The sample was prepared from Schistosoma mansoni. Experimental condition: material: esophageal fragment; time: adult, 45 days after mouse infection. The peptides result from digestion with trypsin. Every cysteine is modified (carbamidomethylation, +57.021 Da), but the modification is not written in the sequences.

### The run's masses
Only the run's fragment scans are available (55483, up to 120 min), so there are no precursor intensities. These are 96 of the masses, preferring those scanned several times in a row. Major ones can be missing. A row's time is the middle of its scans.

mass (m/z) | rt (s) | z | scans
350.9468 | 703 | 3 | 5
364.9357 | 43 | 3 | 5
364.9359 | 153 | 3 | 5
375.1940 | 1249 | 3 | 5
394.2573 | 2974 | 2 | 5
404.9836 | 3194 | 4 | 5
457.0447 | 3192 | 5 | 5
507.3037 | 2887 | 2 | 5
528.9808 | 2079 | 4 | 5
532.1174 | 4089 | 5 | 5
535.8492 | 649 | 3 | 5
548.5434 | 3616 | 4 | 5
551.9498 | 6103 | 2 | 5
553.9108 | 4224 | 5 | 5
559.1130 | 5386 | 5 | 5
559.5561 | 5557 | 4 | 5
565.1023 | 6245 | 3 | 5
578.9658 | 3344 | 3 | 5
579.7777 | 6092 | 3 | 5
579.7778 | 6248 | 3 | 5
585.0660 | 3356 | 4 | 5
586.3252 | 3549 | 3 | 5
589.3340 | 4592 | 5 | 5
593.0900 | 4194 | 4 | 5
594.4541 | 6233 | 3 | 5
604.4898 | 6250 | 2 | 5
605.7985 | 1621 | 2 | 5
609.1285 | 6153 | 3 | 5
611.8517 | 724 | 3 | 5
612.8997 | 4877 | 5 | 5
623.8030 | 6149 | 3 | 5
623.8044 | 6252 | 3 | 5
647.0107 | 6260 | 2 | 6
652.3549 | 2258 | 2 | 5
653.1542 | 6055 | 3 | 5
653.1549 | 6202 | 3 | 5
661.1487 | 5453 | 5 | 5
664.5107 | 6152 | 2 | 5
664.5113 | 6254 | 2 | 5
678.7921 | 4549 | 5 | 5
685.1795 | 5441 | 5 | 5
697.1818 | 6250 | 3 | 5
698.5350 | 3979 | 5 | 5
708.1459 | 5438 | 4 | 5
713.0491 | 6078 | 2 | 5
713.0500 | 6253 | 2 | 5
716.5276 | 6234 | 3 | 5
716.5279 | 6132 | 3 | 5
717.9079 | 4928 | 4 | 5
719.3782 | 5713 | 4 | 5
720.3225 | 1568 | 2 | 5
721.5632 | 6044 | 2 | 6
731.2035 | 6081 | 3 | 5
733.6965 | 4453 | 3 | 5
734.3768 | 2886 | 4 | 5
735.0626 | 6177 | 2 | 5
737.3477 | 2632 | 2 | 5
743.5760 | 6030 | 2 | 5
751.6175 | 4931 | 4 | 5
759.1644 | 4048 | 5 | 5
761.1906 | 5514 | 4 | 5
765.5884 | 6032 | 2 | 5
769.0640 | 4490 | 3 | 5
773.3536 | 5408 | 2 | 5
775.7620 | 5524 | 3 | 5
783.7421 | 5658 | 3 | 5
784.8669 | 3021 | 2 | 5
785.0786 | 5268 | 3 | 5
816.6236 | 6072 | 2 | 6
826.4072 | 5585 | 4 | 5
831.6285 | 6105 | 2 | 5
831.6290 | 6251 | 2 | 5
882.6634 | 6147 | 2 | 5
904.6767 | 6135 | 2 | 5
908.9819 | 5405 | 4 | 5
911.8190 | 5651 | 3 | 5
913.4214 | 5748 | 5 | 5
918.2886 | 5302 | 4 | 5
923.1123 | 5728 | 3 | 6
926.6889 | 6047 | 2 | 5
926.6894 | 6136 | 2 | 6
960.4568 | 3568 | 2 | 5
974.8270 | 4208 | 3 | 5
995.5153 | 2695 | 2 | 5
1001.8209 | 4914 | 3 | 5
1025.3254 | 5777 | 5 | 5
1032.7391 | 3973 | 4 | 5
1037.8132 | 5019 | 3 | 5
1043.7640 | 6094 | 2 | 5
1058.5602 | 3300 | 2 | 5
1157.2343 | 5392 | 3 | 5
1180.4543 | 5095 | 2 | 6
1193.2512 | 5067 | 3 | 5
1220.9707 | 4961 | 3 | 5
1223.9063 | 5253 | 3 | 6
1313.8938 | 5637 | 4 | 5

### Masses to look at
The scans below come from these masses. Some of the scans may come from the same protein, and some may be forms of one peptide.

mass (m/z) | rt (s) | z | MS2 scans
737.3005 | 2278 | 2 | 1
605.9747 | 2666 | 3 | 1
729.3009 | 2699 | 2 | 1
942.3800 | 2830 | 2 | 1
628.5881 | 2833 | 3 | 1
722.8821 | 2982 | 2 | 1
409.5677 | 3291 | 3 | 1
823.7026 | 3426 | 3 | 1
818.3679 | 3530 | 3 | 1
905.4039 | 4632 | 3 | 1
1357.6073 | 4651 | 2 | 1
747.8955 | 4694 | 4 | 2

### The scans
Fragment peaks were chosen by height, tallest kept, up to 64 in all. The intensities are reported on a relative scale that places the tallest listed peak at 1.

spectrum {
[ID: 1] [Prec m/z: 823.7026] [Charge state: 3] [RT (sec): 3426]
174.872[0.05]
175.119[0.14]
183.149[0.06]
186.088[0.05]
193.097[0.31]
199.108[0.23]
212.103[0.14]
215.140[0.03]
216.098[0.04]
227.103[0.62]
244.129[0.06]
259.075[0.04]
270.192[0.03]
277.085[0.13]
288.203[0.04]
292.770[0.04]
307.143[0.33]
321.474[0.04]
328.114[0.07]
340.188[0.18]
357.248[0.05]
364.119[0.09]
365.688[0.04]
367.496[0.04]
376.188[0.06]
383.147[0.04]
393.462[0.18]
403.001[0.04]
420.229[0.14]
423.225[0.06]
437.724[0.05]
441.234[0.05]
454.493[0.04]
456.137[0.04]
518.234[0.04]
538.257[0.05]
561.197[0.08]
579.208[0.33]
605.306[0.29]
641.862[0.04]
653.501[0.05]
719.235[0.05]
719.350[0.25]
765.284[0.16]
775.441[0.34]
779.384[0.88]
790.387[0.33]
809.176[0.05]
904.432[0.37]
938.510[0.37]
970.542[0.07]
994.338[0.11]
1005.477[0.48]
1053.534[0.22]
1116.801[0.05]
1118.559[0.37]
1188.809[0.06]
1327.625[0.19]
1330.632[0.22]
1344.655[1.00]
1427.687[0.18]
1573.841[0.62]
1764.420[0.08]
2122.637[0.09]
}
Peptide: M(+15.99)ESSQWCSLPELTNANGQLCK - 99%
Protein: Glycogen debranching enzyme (A0A3Q0KC14)
Ions assigned: 186.09: int(NA); 199.11: int(PE-CO); 215.14: int(LT); 216.10: int(SQ); 227.10: int(PE); 259.08: b2-H2O; 277.09: b2; 307.14: y2; 340.19: int(LPE); 364.12: b3; 420.23: y3; 441.23: int(PELT); 561.20: b5-H2O; 579.21: b5; 605.31: y5; 719.35: y6; 765.28: b6; 790.39: y7; 904.43: y8; 994.34: b8-H2O; 1005.48: y9; 1118.56: y10; 1327.63: y12-NH3; 1344.66: y12

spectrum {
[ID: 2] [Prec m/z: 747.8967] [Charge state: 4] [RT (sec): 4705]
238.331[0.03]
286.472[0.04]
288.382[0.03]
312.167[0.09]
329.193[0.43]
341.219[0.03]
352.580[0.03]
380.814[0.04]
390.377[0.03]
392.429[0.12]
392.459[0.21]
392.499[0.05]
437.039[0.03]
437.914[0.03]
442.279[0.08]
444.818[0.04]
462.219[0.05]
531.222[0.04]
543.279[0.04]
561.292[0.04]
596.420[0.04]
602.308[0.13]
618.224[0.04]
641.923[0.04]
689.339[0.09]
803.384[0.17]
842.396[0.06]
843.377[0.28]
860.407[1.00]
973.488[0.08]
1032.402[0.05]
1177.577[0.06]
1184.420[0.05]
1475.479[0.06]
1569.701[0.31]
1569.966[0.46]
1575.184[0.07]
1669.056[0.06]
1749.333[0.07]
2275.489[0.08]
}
Peptide: SSSSLVKKLAVATTQFYGFIGNSCLPGR - 90%
Protein: Glycogen debranching enzyme (A0A3Q0KC14)
Ions assigned: 312.17: y3-NH3; 329.19: y3; 442.28: y4; 462.22: b5; 543.28: b6-H2O; 561.29: b6; 602.31: y5; 689.34: y6; 803.38: y7; 842.40: y8-H2O; 843.38: y8-NH3; 860.41: y8; 973.49: y9; 1177.58: y11

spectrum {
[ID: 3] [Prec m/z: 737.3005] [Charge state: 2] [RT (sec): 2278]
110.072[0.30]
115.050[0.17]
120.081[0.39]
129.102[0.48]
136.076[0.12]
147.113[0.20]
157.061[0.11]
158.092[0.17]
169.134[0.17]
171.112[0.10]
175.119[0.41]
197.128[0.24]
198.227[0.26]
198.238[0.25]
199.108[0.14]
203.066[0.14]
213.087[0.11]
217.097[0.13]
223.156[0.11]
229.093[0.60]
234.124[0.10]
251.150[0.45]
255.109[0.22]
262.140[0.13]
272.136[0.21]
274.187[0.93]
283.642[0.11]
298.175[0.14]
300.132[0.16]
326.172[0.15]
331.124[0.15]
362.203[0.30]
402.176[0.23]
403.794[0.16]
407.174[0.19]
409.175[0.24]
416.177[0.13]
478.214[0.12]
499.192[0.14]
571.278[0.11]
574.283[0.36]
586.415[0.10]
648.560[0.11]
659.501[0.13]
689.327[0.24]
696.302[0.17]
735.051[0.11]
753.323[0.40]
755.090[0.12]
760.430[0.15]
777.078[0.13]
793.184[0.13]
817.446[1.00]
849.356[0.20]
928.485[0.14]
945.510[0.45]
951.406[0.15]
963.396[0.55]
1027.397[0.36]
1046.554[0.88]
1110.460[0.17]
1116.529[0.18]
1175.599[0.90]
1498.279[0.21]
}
Peptide: GGNAFNCGTWM(+15.99)DK - 99%
Protein: Glycogen debranching enzyme (A0A3Q0KC14)
Ions assigned: 115.05: b2; 120.08: immonium F; 129.10: y1-H2O; 147.11: y1; 229.09: b3; 262.14: y2; 272.14: a4; 300.13: b4; 409.18: y3; 689.33: y6-CH4SO; 696.30: y5; 753.32: y6; 849.36: y7-CH4SO; 963.40: y8-CH4SO; 1027.40: y8; 1110.46: y9-CH4SO
Likely co-fragmented peptide: TPVETQGSSALNLR, 2+, precursor 736.89. Ions: 175.12: y1; 199.11: b2; 298.18: b3; 760.43: y7; 945.51: y9; 1046.55: y10; 1175.60: y11

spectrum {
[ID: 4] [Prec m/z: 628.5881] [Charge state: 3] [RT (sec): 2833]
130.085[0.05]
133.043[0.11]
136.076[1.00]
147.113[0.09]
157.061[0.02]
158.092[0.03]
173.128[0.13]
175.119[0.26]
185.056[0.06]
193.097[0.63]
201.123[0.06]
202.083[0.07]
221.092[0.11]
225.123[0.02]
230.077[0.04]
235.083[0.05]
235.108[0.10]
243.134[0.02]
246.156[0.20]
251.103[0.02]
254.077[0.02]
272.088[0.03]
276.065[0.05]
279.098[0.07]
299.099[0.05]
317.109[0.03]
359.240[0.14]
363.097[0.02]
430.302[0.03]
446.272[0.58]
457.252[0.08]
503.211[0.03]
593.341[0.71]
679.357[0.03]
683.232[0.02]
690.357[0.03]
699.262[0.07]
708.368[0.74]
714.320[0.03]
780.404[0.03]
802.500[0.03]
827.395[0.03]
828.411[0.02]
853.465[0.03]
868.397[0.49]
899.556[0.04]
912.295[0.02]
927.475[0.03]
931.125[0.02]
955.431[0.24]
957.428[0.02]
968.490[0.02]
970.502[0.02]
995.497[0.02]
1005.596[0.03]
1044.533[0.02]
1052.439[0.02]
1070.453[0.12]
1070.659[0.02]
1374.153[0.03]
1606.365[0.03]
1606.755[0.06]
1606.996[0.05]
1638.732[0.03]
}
Peptide: GYYDNSNDSCDFSIAR - 99%
Protein: Glycogen debranching enzyme (A0A3Q0KC14)
Ions assigned: 133.04: immonium C(cam); 136.08: immonium Y; 158.09: y1-NH3; 173.13: int(SI-CO); 175.12: y1; 193.10: a2; 201.12: int(SI); 202.08: int(NS); 221.09: b2; 230.08: int(DN); 235.11: int(FS); 246.16: y2; 251.10: int(YD-CO); 276.07: int(CD); 279.10: int(YD); 299.10: int(DNS-H2O); 317.11: int(DNS); 359.24: y3; 363.10: int(DSC); 446.27: y4; 593.34: y5; 683.23: b6-NH3; 690.36: y6-H2O; 708.37: y6; 868.40: y7; 912.30: b8-NH3; 955.43: y8; 1052.44: y9-H2O; 1070.45: y9

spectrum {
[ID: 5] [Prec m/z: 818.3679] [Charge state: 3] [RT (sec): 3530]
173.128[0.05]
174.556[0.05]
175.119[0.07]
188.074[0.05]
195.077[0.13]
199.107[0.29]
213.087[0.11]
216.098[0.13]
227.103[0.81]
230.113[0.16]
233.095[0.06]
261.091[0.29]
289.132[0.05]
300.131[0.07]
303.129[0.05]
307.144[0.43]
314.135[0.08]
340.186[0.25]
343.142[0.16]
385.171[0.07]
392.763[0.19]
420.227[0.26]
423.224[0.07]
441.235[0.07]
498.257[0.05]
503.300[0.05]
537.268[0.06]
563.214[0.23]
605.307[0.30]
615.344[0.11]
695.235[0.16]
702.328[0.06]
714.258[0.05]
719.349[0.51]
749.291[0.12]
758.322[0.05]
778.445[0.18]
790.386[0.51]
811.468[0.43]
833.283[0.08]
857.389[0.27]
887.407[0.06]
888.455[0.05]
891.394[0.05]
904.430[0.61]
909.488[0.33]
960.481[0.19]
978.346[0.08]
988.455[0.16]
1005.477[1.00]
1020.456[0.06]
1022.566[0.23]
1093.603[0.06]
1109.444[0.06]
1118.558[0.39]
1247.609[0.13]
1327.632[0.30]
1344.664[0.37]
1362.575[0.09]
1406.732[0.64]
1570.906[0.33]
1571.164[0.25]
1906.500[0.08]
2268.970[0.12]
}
Relative to scan 1, the neutral mass is about 16.00 Da lighter. The peaks in common include scan 1's y3, y5, y6, y7, y8, y9, y10 and y12. Shifted by that mass: that scan's b5 to 563.21, b6 to 749.29.
Peptide: MESSQWCSLPELTNANGQLCK - 99%
Protein: Glycogen debranching enzyme (A0A3Q0KC14)
Ions assigned: 199.11: int(PE-CO); 216.10: int(SQ); 227.10: int(PE); 233.10: a2; 261.09: b2; 289.13: y2-H2O; 300.13: int(NAN); 303.13: int(SSQ); 307.14: y2; 340.19: int(LPE); 420.23: y3; 441.24: int(PELT); 563.21: b5; 605.31: y5; 702.33: y6-NH3; 719.35: y6; 749.29: b6; 790.39: y7; 887.41: y8-NH3; 904.43: y8; 978.35: b8-H2O; 988.46: y9-NH3; 1005.48: y9; 1109.44: b9; 1118.56: y10; 1247.61: y11; 1327.63: y12-NH3; 1344.66: y12

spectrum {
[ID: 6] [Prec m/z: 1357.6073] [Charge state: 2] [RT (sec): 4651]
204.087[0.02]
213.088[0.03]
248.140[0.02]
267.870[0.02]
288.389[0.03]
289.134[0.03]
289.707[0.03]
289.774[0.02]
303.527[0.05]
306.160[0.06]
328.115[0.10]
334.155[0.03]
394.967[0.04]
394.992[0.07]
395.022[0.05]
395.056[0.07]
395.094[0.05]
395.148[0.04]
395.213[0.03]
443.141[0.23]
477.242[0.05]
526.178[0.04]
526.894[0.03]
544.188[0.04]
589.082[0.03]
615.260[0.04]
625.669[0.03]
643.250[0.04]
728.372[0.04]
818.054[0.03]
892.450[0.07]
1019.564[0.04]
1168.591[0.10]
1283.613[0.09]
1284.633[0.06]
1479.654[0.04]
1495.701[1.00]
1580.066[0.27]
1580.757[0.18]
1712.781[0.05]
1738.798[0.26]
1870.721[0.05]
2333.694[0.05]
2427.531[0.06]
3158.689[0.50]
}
Peptide: WFPDDDTVGWPDDYLTNSLSSQR - 90%
Protein: Glycogen debranching enzyme (A0A3Q0KC14)
Ions assigned: 306.16: a2; 328.12: int(PDD); 334.16: b2; 443.14: int(PDDD); 477.24: y4; 544.19: int(PDDDT); 643.25: b5-H2O; 892.45: y8; 1168.59: y10; 1283.61: y11; 1495.70: y13; 1738.80: y15

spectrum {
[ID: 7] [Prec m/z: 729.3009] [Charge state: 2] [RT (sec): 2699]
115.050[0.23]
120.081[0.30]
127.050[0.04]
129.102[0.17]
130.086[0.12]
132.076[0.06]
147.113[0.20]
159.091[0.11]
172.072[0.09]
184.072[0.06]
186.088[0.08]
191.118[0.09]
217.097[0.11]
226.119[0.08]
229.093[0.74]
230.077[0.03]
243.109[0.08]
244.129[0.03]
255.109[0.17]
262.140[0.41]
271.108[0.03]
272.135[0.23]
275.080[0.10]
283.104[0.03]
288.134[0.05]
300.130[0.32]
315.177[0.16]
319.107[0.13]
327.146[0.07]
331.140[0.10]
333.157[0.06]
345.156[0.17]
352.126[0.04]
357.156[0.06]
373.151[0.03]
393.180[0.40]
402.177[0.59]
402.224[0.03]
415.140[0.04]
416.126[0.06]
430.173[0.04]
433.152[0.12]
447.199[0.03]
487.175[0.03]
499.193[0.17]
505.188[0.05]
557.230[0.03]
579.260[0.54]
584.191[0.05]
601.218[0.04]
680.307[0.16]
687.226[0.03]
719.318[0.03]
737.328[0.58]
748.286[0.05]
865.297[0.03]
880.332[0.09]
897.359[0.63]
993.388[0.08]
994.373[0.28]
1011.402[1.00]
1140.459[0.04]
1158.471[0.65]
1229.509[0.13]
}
Relative to scan 3, the neutral mass is about 16.00 Da lighter. Recurring here: that scan's b2, b3, b4, y1 and y2. Shifted by that mass: scan 3's y3 to 393.18, y5 to 680.31, y6 to 737.33, y8 to 1011.40.
Peptide: GGNAFNCGTWMDK - 99%
Protein: Glycogen debranching enzyme (A0A3Q0KC14)
Ions assigned: 115.05: b2; 120.08: immonium F; 129.10: y1-H2O; 130.09: y1-NH3; 147.11: y1; 159.09: immonium W; 172.07: int(GN); 186.09: int(NA); 229.09: b3; 243.11: int(GNA); 244.13: y2-H2O; 262.14: y2; 272.14: a4; 275.08: int(NC); 283.10: b4-NH3; 288.13: int(TW); 300.13: b4; 319.11: int(CGT); 327.15: int(GTW-H2O); 333.16: int(NAF); 345.16: int(GTW); 393.18: y3; 430.17: b5-NH3; 433.15: int(WMD); 447.20: b5; 505.19: int(CGTW); 579.26: y4; 680.31: y5; 719.32: y6-H2O; 737.33: y6; 880.33: y7-NH3; 897.36: y7; 993.39: y8-H2O; 994.37: y8-NH3; 1011.40: y8; 1140.46: y9-H2O; 1158.47: y9; 1229.51: y10

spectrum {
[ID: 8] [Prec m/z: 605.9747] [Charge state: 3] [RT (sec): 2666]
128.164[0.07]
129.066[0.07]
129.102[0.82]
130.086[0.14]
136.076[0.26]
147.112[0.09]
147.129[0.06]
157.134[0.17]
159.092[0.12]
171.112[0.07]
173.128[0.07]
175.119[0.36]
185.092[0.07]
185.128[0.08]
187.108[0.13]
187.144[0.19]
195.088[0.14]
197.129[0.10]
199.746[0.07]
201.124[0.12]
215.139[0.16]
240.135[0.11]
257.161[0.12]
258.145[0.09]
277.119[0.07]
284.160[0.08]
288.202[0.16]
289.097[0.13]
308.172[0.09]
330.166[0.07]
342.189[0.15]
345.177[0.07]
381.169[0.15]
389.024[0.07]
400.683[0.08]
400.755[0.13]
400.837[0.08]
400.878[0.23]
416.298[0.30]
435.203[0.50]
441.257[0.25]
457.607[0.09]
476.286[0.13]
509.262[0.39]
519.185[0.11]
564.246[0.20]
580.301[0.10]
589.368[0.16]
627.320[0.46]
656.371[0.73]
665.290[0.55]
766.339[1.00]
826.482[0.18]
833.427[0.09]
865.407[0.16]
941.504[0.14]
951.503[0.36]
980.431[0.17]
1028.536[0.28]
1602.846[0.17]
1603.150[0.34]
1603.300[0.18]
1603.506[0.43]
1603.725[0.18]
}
Peptide: KWGHLTLDVTTECQK - 99%
Protein: Glycogen debranching enzyme (A0A3Q0KC14)
Ions assigned: 129.10: y1-H2O; 130.09: y1-NH3; 147.11: y1; 159.09: immonium W; 257.16: y2-H2O; 258.15: y2-NH3; 308.17: int(GHL); 330.17: int(TLD); 381.17: int(WGH); 435.20: y3; 509.26: b4; 519.19: int(TECQ); 564.25: y4; 665.29: y5; 766.34: y6; 865.41: y7; 951.50: b8; 980.43: y8

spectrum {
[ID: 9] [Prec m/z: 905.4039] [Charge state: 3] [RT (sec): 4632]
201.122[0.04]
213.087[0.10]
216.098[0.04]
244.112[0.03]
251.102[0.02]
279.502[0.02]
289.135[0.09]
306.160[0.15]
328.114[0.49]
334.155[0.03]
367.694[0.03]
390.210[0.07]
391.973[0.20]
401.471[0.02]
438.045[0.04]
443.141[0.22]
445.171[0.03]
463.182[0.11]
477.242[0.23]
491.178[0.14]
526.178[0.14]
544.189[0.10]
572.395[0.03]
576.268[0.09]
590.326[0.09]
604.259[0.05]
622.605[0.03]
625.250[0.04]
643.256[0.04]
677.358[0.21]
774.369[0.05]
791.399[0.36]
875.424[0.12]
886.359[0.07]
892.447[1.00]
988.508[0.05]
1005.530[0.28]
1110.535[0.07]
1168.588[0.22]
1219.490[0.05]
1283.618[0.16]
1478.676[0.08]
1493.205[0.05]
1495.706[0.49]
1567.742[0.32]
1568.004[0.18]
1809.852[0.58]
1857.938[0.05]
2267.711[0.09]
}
Same neutral mass as scan 6, in a different charge state and at about the same time. The peaks in common include that scan's b2, y4, y8, y10, y11 and y13.
Peptide: WFPDDDTVGWPDDYLTNSLSSQR - 99%
Protein: Glycogen debranching enzyme (A0A3Q0KC14)
Ions assigned: 201.12: int(TV); 213.09: int(PD); 216.10: int(TN); 306.16: a2; 328.11: int(PDD); 334.16: b2; 390.21: y3; 443.14: int(PDDD); 477.24: y4; 491.18: int(PDDY); 544.19: int(PDDDT); 590.33: y5; 604.26: int(PDDYL); 643.26: b5-H2O; 677.36: y6; 774.37: y7-NH3; 791.40: y7; 875.42: y8-NH3; 892.45: y8; 988.51: y9-NH3; 1005.53: y9; 1168.59: y10; 1283.62: y11; 1478.68: y13-NH3; 1495.71: y13

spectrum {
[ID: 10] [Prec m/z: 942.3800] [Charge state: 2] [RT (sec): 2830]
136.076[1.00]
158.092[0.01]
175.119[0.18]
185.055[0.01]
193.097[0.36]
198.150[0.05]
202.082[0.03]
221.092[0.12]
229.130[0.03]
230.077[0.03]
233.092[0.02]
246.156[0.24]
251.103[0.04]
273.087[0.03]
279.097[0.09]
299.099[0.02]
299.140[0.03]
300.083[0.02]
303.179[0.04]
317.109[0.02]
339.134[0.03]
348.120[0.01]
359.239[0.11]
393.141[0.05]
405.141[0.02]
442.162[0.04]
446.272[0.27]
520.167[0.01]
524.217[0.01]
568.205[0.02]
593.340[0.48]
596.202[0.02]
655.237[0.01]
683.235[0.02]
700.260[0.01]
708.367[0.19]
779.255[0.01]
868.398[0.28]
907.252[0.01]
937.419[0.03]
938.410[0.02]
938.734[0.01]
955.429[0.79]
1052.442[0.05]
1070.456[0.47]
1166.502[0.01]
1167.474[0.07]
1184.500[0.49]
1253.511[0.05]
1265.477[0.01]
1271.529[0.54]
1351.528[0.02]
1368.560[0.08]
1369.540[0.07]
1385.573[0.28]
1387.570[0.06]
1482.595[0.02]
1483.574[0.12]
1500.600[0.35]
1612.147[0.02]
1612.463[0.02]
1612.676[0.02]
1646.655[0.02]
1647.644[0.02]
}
The same neutral mass as scan 4, at another charge and at about the same time. Shared peaks include that scan's y2, y3, y4, y5, y6, y7, y8 and y9.
Peptide: GYYDNSNDSCDFSIAR - 99%
Protein: Glycogen debranching enzyme (A0A3Q0KC14)
Ions assigned: 136.08: immonium Y; 158.09: y1-NH3; 175.12: y1; 193.10: a2; 202.08: int(NS); 221.09: b2; 229.13: y2-NH3; 230.08: int(DN); 246.16: y2; 251.10: int(YD-CO); 279.10: int(YD); 299.10: int(DNS-H2O); 317.11: int(DNS); 359.24: y3; 393.14: int(YDN); 442.16: int(YYD); 446.27: y4; 593.34: y5; 596.20: b5-NH3; 683.24: b6-NH3; 700.26: b6; 708.37: y6; 868.40: y7; 937.42: y8-H2O; 938.41: y8-NH3; 955.43: y8; 1052.44: y9-H2O; 1070.46: y9; 1167.47: y10-NH3; 1184.50: y10; 1253.51: y11-H2O; 1271.53: y11; 1368.56: y12-NH3; 1385.57: y12; 1482.60: y13-H2O; 1483.57: y13-NH3; 1500.60: y13

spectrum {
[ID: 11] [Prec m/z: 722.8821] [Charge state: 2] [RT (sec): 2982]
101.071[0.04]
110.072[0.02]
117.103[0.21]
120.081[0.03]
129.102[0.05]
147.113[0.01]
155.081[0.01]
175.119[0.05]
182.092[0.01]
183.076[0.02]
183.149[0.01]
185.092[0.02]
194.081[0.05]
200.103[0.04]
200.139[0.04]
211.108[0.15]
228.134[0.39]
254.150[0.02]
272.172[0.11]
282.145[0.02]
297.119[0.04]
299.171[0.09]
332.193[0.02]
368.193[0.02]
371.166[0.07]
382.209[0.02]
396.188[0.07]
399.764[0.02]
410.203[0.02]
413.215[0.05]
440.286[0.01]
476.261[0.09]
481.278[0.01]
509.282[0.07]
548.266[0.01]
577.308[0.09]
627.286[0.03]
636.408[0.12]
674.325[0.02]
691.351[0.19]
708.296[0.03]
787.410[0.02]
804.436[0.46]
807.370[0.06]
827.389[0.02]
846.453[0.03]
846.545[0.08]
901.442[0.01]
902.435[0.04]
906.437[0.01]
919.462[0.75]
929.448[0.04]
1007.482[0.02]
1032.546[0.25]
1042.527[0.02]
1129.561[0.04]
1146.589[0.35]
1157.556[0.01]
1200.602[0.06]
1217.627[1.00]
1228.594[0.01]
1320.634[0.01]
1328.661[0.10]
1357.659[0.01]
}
Peptide: VQANIDLNTGFPR - 99%
Protein: Glycogen debranching enzyme (A0A3Q0KC14)
Ions assigned: 101.07: immonium Q; 120.08: immonium F; 175.12: y1; 200.10: int(QA); 200.14: a2; 211.11: b2-NH3; 228.13: b2; 272.17: y2; 282.15: b3-NH3; 299.17: b3; 396.19: b4-NH3; 413.22: b4; 476.26: y4; 577.31: y5; 674.33: y6-NH3; 691.35: y6; 787.41: y7-NH3; 804.44: y7; 902.44: y8-NH3; 919.46: y8; 1032.55: y9; 1129.56: y10-NH3; 1146.59: y10; 1200.60: y11-NH3; 1217.63: y11; 1328.66: y12-NH3
Likely co-fragmented peptide: KPTLPVPIPSQTVVCTDANK, 3+, precursor 722.39. Ions: 147.11: y1; 332.19: y3; 440.29: b4; 548.27: y5; 636.41: b6; 708.30: y6; 807.37: y7; 846.55: b8; 906.44: y8; 1007.48: y9

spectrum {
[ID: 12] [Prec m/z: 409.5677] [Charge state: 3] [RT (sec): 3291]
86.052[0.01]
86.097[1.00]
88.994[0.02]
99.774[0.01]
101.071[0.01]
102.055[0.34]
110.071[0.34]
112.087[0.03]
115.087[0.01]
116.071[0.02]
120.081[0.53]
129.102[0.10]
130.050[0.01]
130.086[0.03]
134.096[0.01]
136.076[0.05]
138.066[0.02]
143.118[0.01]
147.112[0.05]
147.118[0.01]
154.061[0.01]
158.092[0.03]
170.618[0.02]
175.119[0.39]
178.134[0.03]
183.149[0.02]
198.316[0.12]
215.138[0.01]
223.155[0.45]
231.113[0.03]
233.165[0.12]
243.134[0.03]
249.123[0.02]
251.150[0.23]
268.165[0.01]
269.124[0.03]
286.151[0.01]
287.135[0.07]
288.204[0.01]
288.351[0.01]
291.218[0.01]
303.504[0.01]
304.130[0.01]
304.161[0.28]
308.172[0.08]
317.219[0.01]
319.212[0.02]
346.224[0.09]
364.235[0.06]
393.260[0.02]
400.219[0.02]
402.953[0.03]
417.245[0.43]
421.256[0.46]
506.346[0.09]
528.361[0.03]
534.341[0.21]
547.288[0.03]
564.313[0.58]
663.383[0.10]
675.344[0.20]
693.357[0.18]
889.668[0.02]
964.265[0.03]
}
Peptide: HIIGIEFIER - 99%
Protein: Glycogen debranching enzyme (A0A3Q0KC14)
Ions assigned: 86.10: immonium L/I; 102.06: immonium E; 110.07: immonium H; 112.09: immonium R-NH3; 120.08: immonium F; 158.09: y1-NH3; 175.12: y1; 215.14: int(IE-CO); 223.16: a2; 243.13: int(IE); 251.15: b2; 286.15: y2-H2O; 287.14: y2-NH3; 304.16: y2; 346.22: b3-H2O; 364.24: b3; 393.26: a4; 400.22: y3-NH3; 417.25: y3; 421.26: b4; 506.35: a5; 534.34: b5; 547.29: y4-NH3; 564.31: y4; 663.38: b6; 675.34: y5-H2O; 693.36: y5

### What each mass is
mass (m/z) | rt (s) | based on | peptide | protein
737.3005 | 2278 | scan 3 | GGNAFNCGTWM(+15.99)DK | Glycogen debranching enzyme (A0A3Q0KC14)
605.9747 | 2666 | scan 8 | KWGHLTLDVTTECQK | Glycogen debranching enzyme (A0A3Q0KC14)
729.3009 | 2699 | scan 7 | GGNAFNCGTWMDK | Glycogen debranching enzyme (A0A3Q0KC14)
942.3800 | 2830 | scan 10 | GYYDNSNDSCDFSIAR | Glycogen debranching enzyme (A0A3Q0KC14)
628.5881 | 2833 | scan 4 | GYYDNSNDSCDFSIAR | Glycogen debranching enzyme (A0A3Q0KC14)
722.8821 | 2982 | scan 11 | VQANIDLNTGFPR | Glycogen debranching enzyme (A0A3Q0KC14)
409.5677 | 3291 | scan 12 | HIIGIEFIER | Glycogen debranching enzyme (A0A3Q0KC14)
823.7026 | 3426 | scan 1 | M(+15.99)ESSQWCSLPELTNANGQLCK | Glycogen debranching enzyme (A0A3Q0KC14)
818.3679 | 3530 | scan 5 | MESSQWCSLPELTNANGQLCK | Glycogen debranching enzyme (A0A3Q0KC14)
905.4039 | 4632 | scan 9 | WFPDDDTVGWPDDYLTNSLSSQR | Glycogen debranching enzyme (A0A3Q0KC14)
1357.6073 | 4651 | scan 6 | WFPDDDTVGWPDDYLTNSLSSQR | Glycogen debranching enzyme (A0A3Q0KC14)
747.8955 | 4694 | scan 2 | SSSSLVKKLAVATTQFYGFIGNSCLPGR | Glycogen debranching enzyme (A0A3Q0KC14)

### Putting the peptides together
- Scans 1, 2, 3, 4, 5, 6, 7, 8, 9, 10, 11 and 12: 8 peptides of Glycogen debranching enzyme (A0A3Q0KC14). These scans cover residues 1127-1154, 1284-1306, 1321-1330, 1347-1372, 1533-1548, 1583-1597 and 1606-1626 of its 1652 residues.